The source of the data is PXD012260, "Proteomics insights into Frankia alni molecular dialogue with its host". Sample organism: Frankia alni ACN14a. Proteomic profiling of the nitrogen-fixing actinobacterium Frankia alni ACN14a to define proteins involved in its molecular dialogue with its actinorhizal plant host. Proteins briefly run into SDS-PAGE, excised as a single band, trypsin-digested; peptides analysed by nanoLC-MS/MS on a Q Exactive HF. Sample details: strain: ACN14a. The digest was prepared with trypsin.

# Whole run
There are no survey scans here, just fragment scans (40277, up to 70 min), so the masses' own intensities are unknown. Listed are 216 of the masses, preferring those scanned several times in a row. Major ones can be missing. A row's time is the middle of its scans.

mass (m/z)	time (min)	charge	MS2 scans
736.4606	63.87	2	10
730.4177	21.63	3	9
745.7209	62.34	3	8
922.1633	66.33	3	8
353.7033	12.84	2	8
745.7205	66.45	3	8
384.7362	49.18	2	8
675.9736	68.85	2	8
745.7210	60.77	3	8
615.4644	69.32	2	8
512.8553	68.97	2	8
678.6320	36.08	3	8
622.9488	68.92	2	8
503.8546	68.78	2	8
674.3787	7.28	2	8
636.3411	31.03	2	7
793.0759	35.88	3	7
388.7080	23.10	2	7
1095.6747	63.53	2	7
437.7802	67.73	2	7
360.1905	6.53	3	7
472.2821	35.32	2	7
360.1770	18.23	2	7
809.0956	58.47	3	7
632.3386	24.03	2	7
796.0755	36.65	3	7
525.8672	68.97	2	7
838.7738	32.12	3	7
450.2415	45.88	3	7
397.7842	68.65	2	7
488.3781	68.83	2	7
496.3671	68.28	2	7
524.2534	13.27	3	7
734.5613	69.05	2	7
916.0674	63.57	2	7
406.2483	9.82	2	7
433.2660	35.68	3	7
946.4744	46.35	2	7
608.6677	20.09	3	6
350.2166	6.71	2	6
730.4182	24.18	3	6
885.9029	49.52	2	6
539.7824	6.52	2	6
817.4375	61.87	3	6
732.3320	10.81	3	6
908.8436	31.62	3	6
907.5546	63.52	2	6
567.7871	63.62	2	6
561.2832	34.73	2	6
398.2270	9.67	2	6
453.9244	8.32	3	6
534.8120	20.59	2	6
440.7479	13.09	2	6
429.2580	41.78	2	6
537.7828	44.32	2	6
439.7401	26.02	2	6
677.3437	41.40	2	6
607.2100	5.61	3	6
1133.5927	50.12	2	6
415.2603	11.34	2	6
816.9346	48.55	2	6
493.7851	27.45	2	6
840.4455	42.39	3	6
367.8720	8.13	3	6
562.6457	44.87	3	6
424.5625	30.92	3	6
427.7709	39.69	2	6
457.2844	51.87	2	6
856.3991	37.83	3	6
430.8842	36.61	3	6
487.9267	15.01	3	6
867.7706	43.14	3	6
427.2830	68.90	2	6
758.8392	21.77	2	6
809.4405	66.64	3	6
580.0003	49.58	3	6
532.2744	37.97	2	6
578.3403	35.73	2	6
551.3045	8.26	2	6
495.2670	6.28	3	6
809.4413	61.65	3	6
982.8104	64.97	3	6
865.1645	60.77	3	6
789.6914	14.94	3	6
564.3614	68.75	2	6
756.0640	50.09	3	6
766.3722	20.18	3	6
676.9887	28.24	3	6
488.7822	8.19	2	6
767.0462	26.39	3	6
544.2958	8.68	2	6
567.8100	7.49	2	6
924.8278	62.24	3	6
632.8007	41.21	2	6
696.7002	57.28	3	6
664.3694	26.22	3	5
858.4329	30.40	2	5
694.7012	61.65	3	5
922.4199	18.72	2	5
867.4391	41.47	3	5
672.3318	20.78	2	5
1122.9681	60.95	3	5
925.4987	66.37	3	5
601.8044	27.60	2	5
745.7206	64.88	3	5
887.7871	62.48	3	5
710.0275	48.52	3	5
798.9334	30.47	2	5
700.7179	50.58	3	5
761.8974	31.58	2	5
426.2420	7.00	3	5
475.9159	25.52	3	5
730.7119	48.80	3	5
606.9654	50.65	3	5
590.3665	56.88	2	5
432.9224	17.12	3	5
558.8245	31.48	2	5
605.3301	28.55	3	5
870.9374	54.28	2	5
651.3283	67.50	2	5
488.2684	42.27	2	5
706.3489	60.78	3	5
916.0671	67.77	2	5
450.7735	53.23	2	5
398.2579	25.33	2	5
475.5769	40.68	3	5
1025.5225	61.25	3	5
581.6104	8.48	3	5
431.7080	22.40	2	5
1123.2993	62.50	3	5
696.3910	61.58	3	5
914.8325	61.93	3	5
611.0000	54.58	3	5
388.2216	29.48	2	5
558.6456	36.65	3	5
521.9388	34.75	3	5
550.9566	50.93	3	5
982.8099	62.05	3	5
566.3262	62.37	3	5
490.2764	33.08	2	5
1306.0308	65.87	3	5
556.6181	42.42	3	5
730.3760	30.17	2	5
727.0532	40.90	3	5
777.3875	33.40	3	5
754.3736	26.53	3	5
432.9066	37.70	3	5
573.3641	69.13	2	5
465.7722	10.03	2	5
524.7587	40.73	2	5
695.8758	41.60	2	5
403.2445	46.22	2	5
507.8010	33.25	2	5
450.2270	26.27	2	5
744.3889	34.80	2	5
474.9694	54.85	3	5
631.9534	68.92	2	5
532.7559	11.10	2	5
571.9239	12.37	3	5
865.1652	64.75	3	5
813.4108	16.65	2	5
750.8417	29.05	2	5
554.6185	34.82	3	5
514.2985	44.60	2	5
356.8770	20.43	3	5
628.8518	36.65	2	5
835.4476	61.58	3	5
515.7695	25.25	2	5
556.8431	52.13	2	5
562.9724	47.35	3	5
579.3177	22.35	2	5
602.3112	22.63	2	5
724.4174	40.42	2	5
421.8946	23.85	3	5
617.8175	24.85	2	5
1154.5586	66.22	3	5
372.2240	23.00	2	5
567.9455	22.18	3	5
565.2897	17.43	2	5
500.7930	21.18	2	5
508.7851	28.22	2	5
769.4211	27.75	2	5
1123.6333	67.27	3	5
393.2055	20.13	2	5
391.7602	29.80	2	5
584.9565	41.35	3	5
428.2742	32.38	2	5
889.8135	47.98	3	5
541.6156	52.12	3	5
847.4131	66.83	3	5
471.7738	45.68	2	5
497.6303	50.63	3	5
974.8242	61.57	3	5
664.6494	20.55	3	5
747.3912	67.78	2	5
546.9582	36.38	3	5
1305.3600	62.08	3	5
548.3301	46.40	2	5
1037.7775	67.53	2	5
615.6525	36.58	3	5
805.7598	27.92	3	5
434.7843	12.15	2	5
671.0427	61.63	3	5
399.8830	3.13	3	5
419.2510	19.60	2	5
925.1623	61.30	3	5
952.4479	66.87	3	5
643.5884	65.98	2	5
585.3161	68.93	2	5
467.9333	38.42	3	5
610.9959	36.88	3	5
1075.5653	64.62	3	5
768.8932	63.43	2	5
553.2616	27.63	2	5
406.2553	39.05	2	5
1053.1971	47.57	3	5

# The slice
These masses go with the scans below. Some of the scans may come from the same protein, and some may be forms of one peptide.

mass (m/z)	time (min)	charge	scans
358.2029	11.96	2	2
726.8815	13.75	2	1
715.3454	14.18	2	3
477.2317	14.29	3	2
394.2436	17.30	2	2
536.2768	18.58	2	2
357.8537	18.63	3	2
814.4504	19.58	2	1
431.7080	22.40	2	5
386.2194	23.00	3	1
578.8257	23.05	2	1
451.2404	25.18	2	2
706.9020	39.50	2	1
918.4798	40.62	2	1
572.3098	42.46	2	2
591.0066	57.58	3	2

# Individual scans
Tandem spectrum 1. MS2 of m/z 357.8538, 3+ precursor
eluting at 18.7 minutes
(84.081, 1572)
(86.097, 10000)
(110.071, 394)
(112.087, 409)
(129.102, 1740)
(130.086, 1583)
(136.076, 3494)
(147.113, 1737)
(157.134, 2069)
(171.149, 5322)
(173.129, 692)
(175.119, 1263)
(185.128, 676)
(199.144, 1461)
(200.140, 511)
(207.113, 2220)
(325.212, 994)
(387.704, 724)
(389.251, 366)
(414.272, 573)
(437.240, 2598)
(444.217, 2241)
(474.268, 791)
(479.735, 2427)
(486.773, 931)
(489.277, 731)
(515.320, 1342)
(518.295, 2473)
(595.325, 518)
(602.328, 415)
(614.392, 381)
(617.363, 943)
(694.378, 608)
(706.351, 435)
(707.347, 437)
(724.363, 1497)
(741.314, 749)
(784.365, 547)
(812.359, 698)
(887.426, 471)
Sequence: LAYERYEK
Confidence: 99%
From: Transaldolase (tal, Q0RH18)
What each peak is:
* 86.10 = immonium L/I
* 136.08 = immonium Y
* 479.74 = y7++
* 444.22 = y6++
* 157.13 = a2+
* 129.10 = y1-H2O+
* 147.11 = y1+
* 130.09 = y1-NH3+
* 84.08 = immonium K-NH3
* 724.36 = y5+
* 185.13 = b2+
* 595.33 = y4+
* 887.43 = y6+
* 706.35 = y5-H2O+
* 112.09 = immonium R-NH3

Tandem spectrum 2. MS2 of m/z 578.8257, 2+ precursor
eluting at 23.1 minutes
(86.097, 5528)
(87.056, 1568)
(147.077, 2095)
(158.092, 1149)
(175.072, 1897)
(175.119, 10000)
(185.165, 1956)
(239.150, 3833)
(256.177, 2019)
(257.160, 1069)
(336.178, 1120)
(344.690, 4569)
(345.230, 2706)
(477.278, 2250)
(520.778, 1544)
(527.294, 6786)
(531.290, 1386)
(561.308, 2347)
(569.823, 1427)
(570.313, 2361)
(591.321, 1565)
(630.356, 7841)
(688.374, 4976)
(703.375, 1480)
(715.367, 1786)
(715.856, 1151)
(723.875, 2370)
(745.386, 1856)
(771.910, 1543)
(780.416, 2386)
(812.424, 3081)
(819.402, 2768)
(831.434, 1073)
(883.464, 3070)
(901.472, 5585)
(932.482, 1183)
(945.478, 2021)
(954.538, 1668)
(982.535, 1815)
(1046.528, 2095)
Sequence: VRGVDVGEAVR
Confidence: 99%
From: Transaldolase (tal, Q0RH18)
What each peak is:
* 175.12 = y1+
* 630.36 = y6+
* 527.29 = b5+
* 901.47 = y9+
* 239.15 = b2-NH3+
* 812.42 = b8+
* 883.46 = b9+
* 570.31 = parent-NH3++
* 256.18 = b2+
* 745.39 = y7+
* 982.54 = b10+
* 954.54 = a10+
* 520.78 = y10-NH3++
* 569.82 = parent-H2O++
* 531.29 = y5+
* 158.09 = y1-NH3+
* 257.16 = y2-NH3+

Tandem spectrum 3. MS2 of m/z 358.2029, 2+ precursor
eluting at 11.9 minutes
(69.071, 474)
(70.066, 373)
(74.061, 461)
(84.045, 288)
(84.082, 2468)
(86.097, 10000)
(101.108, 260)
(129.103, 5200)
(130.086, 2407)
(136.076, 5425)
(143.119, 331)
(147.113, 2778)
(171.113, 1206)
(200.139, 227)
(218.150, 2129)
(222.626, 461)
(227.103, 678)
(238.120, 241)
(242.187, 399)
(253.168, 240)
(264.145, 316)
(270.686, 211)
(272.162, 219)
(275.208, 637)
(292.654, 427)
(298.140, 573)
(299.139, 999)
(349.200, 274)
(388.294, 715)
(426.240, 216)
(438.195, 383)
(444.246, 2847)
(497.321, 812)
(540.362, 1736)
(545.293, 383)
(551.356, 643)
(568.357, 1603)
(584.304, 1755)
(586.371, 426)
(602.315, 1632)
Sequence: IGTPEAK
Confidence: 99%
From: Transaldolase (tal, Q0RH18)
What each peak is:
* 86.10 = immonium L/I
* 129.10 = y1-H2O+
* 444.25 = y4+
* 147.11 = y1+
* 84.08 = immonium K-NH3
* 130.09 = y1-NH3+
* 218.15 = y2+
* 584.30 = y6-H2O+
* 602.32 = y6+
* 171.11 = b2+
* 227.10 = PE internal
* 298.14 = PEA internal
* 74.06 = immonium T
* 222.63 = y4++
* 292.65 = y6-H2O++
* 545.29 = y5+
* 70.07 = immonium P
* 143.12 = a2+
* 264.15 = y5-H2O++
* 84.05 = immonium E-H2O
* 349.20 = parent-H2O++
* 101.11 = immonium K
* 200.14 = y2-H2O+
* 272.16 = b3+
* 426.24 = y4-H2O+

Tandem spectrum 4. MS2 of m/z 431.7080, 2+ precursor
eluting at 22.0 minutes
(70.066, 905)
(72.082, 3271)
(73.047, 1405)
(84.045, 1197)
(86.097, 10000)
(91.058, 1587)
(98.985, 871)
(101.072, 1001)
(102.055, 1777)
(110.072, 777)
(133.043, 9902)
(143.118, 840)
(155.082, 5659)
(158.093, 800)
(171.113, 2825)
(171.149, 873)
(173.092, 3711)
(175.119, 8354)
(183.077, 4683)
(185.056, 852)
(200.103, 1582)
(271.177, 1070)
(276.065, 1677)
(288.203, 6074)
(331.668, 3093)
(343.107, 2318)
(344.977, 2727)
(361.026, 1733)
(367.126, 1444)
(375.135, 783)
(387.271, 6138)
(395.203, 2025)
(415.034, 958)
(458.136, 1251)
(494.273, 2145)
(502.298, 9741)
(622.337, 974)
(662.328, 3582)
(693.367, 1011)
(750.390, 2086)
Sequence: EAC(cam)DVLR
Confidence: 99%
From: Transaldolase (tal, Q0RH18)
What each peak is:
* 86.10 = immonium L/I
* 133.04 = immonium C(cam)
* 502.30 = y4+
* 175.12 = y1+
* 387.27 = y3+
* 288.20 = y2+
* 183.08 = b2-H2O+
* 173.09 = a2+
* 662.33 = y5+
* 72.08 = immonium V
* 331.67 = y5++
* 343.11 = b3-H2O+
* 102.06 = a1+
* 276.07 = C(cam)D internal
* 458.14 = b4-H2O+
* 84.05 = immonium E-H2O
* 271.18 = y2-NH3+
* 158.09 = y1-NH3+
* 375.14 = C(cam)DV internal

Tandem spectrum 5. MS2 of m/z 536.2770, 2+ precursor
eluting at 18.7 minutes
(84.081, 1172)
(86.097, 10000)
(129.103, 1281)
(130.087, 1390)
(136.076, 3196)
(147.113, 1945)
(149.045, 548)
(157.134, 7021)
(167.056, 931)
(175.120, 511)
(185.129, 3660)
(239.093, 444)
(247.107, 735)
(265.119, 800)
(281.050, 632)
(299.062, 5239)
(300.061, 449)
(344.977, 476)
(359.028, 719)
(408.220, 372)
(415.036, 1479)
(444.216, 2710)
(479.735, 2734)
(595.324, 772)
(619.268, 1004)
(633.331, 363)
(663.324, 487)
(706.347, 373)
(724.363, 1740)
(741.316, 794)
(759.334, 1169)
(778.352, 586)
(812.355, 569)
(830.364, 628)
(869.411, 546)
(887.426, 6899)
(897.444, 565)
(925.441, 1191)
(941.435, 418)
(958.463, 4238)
Same neutral mass as scan 1, in a different charge state and at about the same time. Shared peaks include scan 1's b2+, y1+, y4+, y5+, y6+, y6++ and y7++.
Sequence: LAYERYEK
Confidence: 99%
From: Transaldolase (tal, Q0RH18)
What each peak is:
* 86.10 = immonium L/I
* 157.13 = a2+
* 887.43 = y6+
* 958.46 = y7+
* 185.13 = b2+
* 136.08 = immonium Y
* 479.74 = y7++
* 444.22 = y6++
* 147.11 = y1+
* 724.36 = y5+
* 130.09 = y1-NH3+
* 129.10 = y1-H2O+
* 925.44 = b7+
* 84.08 = immonium K-NH3
* 595.32 = y4+
* 897.44 = a7+
* 869.41 = y6-H2O+
* 941.44 = y7-NH3+
* 706.35 = y5-H2O+
* 633.33 = b5+

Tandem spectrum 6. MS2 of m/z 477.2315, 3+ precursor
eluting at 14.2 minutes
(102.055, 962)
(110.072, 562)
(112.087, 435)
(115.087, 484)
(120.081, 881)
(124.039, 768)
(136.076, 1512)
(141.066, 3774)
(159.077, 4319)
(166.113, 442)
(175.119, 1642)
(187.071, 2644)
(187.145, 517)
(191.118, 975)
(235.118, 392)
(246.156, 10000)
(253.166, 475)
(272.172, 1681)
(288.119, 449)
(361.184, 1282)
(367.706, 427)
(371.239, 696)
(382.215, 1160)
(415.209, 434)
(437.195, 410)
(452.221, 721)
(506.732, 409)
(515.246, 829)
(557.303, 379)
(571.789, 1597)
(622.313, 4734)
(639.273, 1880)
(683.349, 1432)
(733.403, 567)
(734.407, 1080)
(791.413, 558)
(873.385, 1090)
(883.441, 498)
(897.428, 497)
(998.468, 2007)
Sequence: GETIRPHYDDAR
Confidence: 99%
From: Transaldolase (tal, Q0RH18)
What each peak is:
* 246.16 = y2+
* 622.31 = y10++
* 159.08 = a2+
* 187.07 = b2+
* 639.27 = y5+
* 175.12 = y1+
* 571.79 = y9++
* 136.08 = immonium Y
* 361.18 = y3+
* 873.39 = y7+
* 102.06 = immonium E
* 515.25 = y8++
* 371.24 = TIR internal
* 110.07 = immonium H
* 791.41 = b7+
* 288.12 = b3+
* 112.09 = immonium R-NH3
* 415.21 = y10+++
* 437.20 = y7++
* 506.73 = y8-NH3++
* 235.12 = PH internal
* 557.30 = b5+

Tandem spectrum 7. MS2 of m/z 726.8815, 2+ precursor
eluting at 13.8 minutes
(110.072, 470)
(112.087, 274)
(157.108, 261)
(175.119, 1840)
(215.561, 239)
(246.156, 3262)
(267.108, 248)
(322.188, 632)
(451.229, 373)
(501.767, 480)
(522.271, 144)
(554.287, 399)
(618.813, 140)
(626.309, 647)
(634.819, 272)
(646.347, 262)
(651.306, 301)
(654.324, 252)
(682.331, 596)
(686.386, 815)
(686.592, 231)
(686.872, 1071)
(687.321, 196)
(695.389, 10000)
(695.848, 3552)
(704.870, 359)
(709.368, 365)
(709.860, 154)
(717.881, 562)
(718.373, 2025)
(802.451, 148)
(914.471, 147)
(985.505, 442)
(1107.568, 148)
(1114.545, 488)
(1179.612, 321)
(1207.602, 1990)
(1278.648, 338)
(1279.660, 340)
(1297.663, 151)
Sequence: LAHEAERTVAEAR
Confidence: 99%
From: Transaldolase (tal, Q0RH18)
What each peak is:
* 246.16 = y2+
* 718.37 = parent-NH3++
* 1207.60 = b11+
* 175.12 = y1+
* 626.31 = y11-NH3++
* 322.19 = b3+
* 717.88 = parent-H2O++
* 1114.55 = y10-NH3+
* 501.77 = y9++
* 110.07 = immonium H
* 985.51 = y9-NH3+
* 451.23 = b4+
* 1279.66 = b12+ isotope
* 1278.65 = b12+
* 1179.61 = a11+
* 651.31 = b6+
* 112.09 = immonium R-NH3
* 634.82 = y11++
* 646.35 = y6+
* 157.11 = y1-H2O+
* 267.11 = HE internal
* 802.45 = y7+
* 914.47 = y8-NH3+
* 522.27 = b5+

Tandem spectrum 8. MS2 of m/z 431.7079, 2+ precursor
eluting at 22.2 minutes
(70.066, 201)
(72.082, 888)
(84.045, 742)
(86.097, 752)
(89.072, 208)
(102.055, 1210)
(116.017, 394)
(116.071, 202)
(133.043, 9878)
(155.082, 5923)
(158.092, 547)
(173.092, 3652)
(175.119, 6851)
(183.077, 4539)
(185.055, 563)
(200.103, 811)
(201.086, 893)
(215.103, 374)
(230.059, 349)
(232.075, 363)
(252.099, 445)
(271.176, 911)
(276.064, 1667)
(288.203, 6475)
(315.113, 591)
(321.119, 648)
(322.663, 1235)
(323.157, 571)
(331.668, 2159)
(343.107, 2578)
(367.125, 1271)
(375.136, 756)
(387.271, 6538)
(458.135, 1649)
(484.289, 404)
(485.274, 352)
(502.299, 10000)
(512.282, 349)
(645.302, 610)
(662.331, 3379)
The same precursor as scan 4 and at about the same time. The peaks in common include that scan's y1+, y2+, y3+, y4+, y5+ and y5++.
Sequence: EAC(cam)DVLR
Confidence: 99%
From: Transaldolase (tal, Q0RH18)
What each peak is:
* 502.30 = y4+
* 133.04 = immonium C(cam)
* 175.12 = y1+
* 387.27 = y3+
* 288.20 = y2+
* 183.08 = b2-H2O+
* 173.09 = a2+
* 662.33 = y5+
* 343.11 = b3-H2O+
* 331.67 = y5++
* 276.06 = C(cam)D internal
* 458.14 = b4-H2O+
* 322.66 = y5-H2O++
* 102.06 = a1+
* 271.18 = y2-NH3+
* 201.09 = b2+
* 72.08 = immonium V
* 375.14 = C(cam)DV internal
* 86.10 = immonium L/I
* 84.05 = immonium E-H2O
* 645.30 = y5-NH3+
* 323.16 = y5-NH3++
* 158.09 = y1-NH3+
* 484.29 = y4-H2O+
* 215.10 = DV internal
* 232.08 = AC(cam) internal
* 485.27 = y4-NH3+

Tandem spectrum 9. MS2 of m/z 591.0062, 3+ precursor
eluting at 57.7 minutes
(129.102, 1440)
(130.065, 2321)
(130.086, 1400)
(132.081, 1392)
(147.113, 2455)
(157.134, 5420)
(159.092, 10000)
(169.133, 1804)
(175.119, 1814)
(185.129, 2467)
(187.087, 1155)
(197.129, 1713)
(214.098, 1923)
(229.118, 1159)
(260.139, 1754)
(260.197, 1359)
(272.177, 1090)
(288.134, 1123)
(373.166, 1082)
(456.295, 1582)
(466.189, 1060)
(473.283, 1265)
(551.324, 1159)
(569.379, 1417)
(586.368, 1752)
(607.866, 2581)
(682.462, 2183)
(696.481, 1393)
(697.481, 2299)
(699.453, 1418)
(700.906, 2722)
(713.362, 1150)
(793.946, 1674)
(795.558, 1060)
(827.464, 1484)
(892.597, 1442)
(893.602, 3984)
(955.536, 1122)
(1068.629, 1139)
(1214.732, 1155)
Sequence: ALWWLVDRPNLFIK
Confidence: 90%
From: Transaldolase (tal, Q0RH18)
What each peak is:
* 159.09 = immonium W
* 157.13 = a2+
* 700.91 = y11++
* 607.87 = y10++
* 185.13 = b2+
* 147.11 = y1+
* 793.95 = y12++
* 129.10 = y1-H2O+
* 130.09 = y1-NH3+
* 260.20 = y2+
* 551.32 = y9++
* 1214.73 = y10+
* 373.17 = WW internal

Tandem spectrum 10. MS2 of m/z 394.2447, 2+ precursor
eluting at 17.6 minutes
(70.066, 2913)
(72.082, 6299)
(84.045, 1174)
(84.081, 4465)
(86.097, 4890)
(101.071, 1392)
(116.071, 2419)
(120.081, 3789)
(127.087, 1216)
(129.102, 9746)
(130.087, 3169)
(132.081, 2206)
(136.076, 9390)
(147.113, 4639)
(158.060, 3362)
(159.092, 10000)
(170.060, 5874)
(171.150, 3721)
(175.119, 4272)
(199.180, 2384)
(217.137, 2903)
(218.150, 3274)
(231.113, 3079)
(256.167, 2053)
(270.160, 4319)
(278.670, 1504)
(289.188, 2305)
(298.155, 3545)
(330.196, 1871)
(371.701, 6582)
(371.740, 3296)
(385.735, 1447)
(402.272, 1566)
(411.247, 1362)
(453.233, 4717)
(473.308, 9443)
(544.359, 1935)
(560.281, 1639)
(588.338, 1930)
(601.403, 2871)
Sequence: WKALAAK
Confidence: 99%
From: Transaldolase (tal, Q0RH18)
What each peak is:
* 159.09 = immonium W
* 129.10 = y1-H2O+
* 473.31 = y5+
* 86.10 = immonium L/I
* 147.11 = y1+
* 84.08 = immonium K-NH3
* 298.16 = b2-NH3+
* 218.15 = y2+
* 130.09 = y1-NH3+
* 601.40 = y6+
* 289.19 = y3+
* 256.17 = ALA internal
* 402.27 = y4+
* 385.74 = parent-NH3++

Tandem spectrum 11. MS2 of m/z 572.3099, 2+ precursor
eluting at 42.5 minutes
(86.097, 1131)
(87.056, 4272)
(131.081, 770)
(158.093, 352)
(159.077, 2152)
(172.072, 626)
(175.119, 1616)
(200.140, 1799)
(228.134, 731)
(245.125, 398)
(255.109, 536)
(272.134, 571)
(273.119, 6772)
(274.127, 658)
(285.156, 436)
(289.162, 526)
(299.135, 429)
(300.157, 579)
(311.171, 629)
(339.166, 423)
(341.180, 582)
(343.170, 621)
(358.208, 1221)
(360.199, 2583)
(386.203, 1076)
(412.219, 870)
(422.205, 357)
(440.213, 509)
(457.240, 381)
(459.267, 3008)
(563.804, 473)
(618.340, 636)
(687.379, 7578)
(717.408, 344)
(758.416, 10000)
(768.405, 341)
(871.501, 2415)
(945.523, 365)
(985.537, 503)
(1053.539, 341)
Sequence: TGNLADLVANR
Confidence: 99%
From: Transaldolase (tal, Q0RH18)
What each peak is:
* 758.42 = y7+
* 687.38 = y6+
* 273.12 = b3+
* 87.06 = immonium N
* 459.27 = y4+
* 360.20 = y3+
* 871.50 = y8+
* 159.08 = b2+
* 200.14 = NL-CO internal
* 175.12 = y1+
* 358.21 = a4+
* 86.10 = immonium L/I
* 386.20 = b4+
* 131.08 = a2+
* 228.13 = NL internal
* 172.07 = GN internal
* 343.17 = y3-NH3+
* 300.16 = LAD internal
* 272.13 = y2-NH3+
* 255.11 = b3-H2O+
* 289.16 = y2+
* 440.21 = b5-NH3+
* 985.54 = y9+
* 285.16 = GNL internal
* 245.13 = a3+
* 457.24 = b5+
* 158.09 = y1-NH3+

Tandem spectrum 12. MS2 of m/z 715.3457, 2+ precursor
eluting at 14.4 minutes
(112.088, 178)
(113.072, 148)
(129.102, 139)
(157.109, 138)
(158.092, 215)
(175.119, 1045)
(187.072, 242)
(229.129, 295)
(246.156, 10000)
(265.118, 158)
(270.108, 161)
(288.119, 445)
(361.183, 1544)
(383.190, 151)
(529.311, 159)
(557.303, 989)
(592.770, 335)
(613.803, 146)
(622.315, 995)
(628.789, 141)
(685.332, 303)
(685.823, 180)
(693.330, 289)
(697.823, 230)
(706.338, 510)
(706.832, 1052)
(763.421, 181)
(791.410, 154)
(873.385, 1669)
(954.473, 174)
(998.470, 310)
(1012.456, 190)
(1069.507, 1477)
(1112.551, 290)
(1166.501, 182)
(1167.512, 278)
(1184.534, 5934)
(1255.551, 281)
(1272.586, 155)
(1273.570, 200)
The same neutral mass as scan 6, at another charge and at about the same time. Shared peaks include that scan's b3+, b5+, b7+, y1+, y2+, y3+, y7+ and y10++.
Sequence: GETIRPHYDDAR
Confidence: 99%
From: Transaldolase (tal, Q0RH18)
What each peak is:
* 246.16 = y2+
* 1184.53 = b10+
* 873.39 = y7+
* 361.18 = y3+
* 1069.51 = b9+
* 706.83 = parent-NH3++
* 175.12 = y1+
* 622.32 = y10++
* 557.30 = b5+
* 706.34 = parent-H2O++
* 288.12 = b3+
* 592.77 = b10++
* 229.13 = y2-NH3+
* 1167.51 = b10-NH3+
* 187.07 = b2+
* 158.09 = y1-NH3+
* 1012.46 = y8-NH3+
* 763.42 = a7+
* 112.09 = immonium R-NH3
* 954.47 = b8+
* 270.11 = b3-H2O+
* 529.31 = a5+
* 791.41 = b7+
* 383.19 = b4-H2O+
* 613.80 = y10-NH3++
* 157.11 = y1-H2O+

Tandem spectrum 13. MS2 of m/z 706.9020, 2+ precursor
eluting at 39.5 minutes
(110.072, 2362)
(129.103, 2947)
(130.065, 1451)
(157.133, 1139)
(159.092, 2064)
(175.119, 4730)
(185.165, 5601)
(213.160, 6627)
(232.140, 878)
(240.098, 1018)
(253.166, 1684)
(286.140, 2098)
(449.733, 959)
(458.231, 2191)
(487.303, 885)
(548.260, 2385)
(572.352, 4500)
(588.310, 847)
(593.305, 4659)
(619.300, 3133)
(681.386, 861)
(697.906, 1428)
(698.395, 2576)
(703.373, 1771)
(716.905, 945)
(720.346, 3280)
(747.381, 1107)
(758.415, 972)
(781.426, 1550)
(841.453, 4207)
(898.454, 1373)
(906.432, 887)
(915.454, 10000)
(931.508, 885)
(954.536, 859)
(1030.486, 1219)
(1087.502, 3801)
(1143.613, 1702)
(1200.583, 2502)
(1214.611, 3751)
Sequence: LRTGNLADLVANR
Confidence: 90%
From: Transaldolase (tal, Q0RH18)
What each peak is:
* 175.12 = y1+
* 572.35 = y5+
* 841.45 = b8+
* 698.40 = parent-NH3++
* 1143.61 = y11+
* 253.17 = b2-NH3+
* 758.42 = y7+
* 954.54 = b9+
Probably co-isolated: VLLGDPDSEAVAAR, 2+, precursor 706.88. Ions: b2+ 213.16, y5+ 487.30, y7+ 703.37, y9+ 915.45, y10+ 1030.49, y11+ 1087.50, y12+ 1200.58

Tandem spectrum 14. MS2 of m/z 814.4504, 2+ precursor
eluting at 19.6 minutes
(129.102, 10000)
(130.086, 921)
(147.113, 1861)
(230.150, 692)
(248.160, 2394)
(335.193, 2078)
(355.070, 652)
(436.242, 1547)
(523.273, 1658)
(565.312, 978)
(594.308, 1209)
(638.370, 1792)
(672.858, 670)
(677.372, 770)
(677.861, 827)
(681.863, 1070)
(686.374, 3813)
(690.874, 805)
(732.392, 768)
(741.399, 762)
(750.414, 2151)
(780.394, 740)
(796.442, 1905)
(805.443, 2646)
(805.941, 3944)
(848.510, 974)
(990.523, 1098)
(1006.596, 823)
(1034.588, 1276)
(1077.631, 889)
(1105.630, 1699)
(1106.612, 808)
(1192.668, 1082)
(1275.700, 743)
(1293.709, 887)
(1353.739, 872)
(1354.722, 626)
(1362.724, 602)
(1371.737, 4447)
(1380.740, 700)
Sequence: GAKPQRPLWASTSTK
Confidence: 99%
From: Transaldolase (tal, Q0RH18)
What each peak is:
* 129.10 = y1-H2O+
* 1371.74 = y12+
* 805.94 = parent-NH3++
* 686.37 = y12++
* 805.44 = parent-H2O++
* 248.16 = y2+
* 750.41 = y13++
* 335.19 = y3+
* 147.11 = y1+
* 638.37 = b6+
* 1105.63 = b10+
* 523.27 = y5+
* 436.24 = y4+
* 1034.59 = b9+
* 594.31 = y6+
* 990.52 = y9+
* 1192.67 = b11+
* 681.86 = b13-H2O++
* 848.51 = b8+
* 130.09 = y1-NH3+
* 1077.63 = a10+
* 1293.71 = b12+
* 1353.74 = y12-H2O+
* 677.86 = y12-NH3++
* 1006.60 = a9+
* 690.87 = b13++
* 677.37 = y12-H2O++
* 732.39 = b14-H2O++
* 741.40 = b14++
* 1275.70 = b12-H2O+
* 780.39 = y7+
* 1380.74 = b13+
* 230.15 = y2-H2O+
* 1354.72 = y12-NH3+
* 1362.72 = b13-H2O+

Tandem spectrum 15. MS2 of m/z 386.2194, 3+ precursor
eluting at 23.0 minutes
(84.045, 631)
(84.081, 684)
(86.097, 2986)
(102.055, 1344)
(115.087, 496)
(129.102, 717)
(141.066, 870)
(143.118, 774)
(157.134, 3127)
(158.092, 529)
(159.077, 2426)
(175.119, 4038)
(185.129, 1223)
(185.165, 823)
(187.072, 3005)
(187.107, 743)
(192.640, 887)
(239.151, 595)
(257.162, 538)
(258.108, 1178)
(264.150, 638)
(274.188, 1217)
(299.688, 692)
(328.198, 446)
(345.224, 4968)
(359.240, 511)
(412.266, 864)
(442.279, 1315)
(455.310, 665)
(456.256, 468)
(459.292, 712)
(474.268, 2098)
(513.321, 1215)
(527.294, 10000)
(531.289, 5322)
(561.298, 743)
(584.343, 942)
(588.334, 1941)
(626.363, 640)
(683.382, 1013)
Same neutral mass as scan 2, at another charge and at about the same time. Shared peaks include that scan's b5+, y1+ and y5+.
Sequence: VRGVDVGEAVR
Confidence: 99%
From: Transaldolase (tal, Q0RH18)
What each peak is:
* 527.29 = b5+
* 531.29 = y5+
* 345.22 = y3+
* 175.12 = y1+
* 187.07 = GE internal
* 159.08 = GE-CO internal
* 474.27 = y4+
* 102.06 = immonium E
* 274.19 = y2+
* 258.11 = GEA internal
* 683.38 = b7+
* 412.27 = b4+
* 626.36 = b6+
* 264.15 = b5++
* 84.05 = immonium E-H2O
* 239.15 = b2-NH3+
* 257.16 = y2-NH3+
* 158.09 = y1-NH3+
* 456.26 = y4-H2O+
* 328.20 = y3-NH3+

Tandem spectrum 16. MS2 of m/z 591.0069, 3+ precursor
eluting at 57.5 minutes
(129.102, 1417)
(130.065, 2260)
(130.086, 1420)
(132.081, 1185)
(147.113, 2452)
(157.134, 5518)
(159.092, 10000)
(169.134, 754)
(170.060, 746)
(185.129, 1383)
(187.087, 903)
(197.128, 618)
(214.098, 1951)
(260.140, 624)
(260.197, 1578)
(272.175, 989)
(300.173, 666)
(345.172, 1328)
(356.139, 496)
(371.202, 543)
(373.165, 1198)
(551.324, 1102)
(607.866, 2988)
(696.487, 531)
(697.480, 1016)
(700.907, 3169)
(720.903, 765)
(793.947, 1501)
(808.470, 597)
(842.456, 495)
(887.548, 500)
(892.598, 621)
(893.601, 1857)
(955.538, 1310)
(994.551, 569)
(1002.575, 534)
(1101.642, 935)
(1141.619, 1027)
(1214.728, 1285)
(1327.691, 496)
Same precursor as scan 9 and at about the same time. Shared peaks include scan 9's b2+, y1+, y2+, y9++, y10+, y10++, y11++ and y12++.
Sequence: ALWWLVDRPNLFIK
Confidence: 99%
From: Transaldolase (tal, Q0RH18)
What each peak is:
* 159.09 = immonium W
* 157.13 = a2+
* 700.91 = y11++
* 607.87 = y10++
* 147.11 = y1+
* 260.20 = y2+
* 793.95 = y12++
* 130.09 = y1-NH3+
* 129.10 = y1-H2O+
* 185.13 = b2+
* 345.17 = WW-CO internal
* 1214.73 = y10+
* 373.17 = WW internal
* 551.32 = y9++
* 272.18 = LW-CO internal
* 1101.64 = y9+
* 300.17 = LW internal
* 371.20 = VDR internal
* 1002.58 = y8+
* 887.55 = y7+

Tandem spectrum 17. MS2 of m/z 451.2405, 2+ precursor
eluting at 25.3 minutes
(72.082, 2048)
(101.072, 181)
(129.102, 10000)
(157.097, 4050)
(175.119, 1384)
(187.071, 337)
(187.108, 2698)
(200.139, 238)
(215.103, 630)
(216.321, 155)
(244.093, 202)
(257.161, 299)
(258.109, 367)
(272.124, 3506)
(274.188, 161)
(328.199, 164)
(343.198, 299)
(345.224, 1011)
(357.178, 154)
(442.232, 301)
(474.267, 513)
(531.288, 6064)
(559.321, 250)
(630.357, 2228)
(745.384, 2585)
Against scan 15, this peptide measures about 255.17 Da lighter. Recurring here: scan 15's y1+, y2+, y3+, y4+ and y5+. Shifted by that mass: scan 15's b4+ to 157.10 (b2+ here), b5+ to 272.12 (b3+ here).
Sequence: GVDVGEAVR
Confidence: 99%
From: Transaldolase (tal, Q0RH18)
What each peak is:
* 129.10 = a2+
* 531.29 = y5+
* 157.10 = b2+
* 272.12 = b3+
* 187.11 = VD-CO internal
* 745.38 = y7+
* 630.36 = y6+
* 72.08 = immonium V
* 175.12 = y1+
* 345.22 = y3+
* 215.10 = VD internal
* 474.27 = y4+
* 258.11 = GEA internal
* 187.07 = GE internal
* 442.23 = parent-H2O++
* 257.16 = y2-NH3+
* 328.20 = y3-NH3+
* 274.19 = y2+
* 357.18 = VGEA internal

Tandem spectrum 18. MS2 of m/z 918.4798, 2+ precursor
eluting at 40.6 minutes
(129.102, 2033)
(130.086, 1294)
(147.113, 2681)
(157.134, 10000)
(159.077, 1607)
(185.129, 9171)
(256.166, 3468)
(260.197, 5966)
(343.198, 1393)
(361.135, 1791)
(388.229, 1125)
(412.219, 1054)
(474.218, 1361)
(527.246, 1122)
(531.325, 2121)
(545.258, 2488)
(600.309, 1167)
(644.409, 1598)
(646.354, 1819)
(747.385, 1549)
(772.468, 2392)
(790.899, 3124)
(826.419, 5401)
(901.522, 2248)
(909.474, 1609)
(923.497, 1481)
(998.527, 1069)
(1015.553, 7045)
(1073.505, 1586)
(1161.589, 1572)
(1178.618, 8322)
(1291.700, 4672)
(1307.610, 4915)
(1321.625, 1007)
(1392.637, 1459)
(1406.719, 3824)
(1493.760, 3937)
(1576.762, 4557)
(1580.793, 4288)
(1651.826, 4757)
Sequence: AIASSDLYNEQLRDLK
Confidence: 99%
From: Transaldolase (tal, Q0RH18)
What each peak is:
* 157.13 = a2+
* 185.13 = b2+
* 1178.62 = y9+
* 1015.55 = y8+
* 260.20 = y2+
* 826.42 = y14++
* 1651.83 = y14+
* 1291.70 = y10+
* 1576.76 = b14+
* 1580.79 = y13+
* 1493.76 = y12+
* 1406.72 = y11+
* 256.17 = b3+
* 790.90 = y13++
* 147.11 = y1+
* 545.26 = b6+
* 772.47 = y6+
* 531.33 = y4+
* 129.10 = y1-H2O+
* 646.35 = y10++
* 361.14 = ASSD internal
* 909.47 = parent-H2O++
* 159.08 = AS internal
* 644.41 = y5+
* 1161.59 = y9-NH3+
* 747.39 = y12++
* 343.20 = b4+
* 130.09 = y1-NH3+
* 527.25 = b6-H2O+
* 998.53 = y8-NH3+
* 412.22 = b5-H2O+

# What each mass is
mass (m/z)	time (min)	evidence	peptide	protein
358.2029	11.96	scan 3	IGTPEAK	tal
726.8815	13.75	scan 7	LAHEAERTVAEAR	tal
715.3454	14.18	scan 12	GETIRPHYDDAR	tal
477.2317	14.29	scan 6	GETIRPHYDDAR	tal
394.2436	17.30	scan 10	WKALAAK	tal
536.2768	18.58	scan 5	LAYERYEK	tal
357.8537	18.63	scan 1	LAYERYEK	tal
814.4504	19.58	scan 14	GAKPQRPLWASTSTK	tal
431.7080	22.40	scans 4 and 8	EAC(cam)DVLR	tal
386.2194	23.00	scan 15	VRGVDVGEAVR	tal
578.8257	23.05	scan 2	VRGVDVGEAVR	tal
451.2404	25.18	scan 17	GVDVGEAVR	tal
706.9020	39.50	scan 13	LRTGNLADLVANR	tal
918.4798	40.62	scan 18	AIASSDLYNEQLRDLK	tal
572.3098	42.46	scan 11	TGNLADLVANR	tal
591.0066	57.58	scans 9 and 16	ALWWLVDRPNLFIK	tal

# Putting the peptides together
- Scans 1, 2, 3, 4, 5, 6, 7, 8, 9, 10, 11, 12, 13, 14, 15, 16, 17 and 18: 13 peptides of Transaldolase (tal, Q0RH18). These scans cover residues 25-37, 52-78, 87-93, 114-140, 218-224, 237-244, 251-272 and 310-321 of its 371 residues.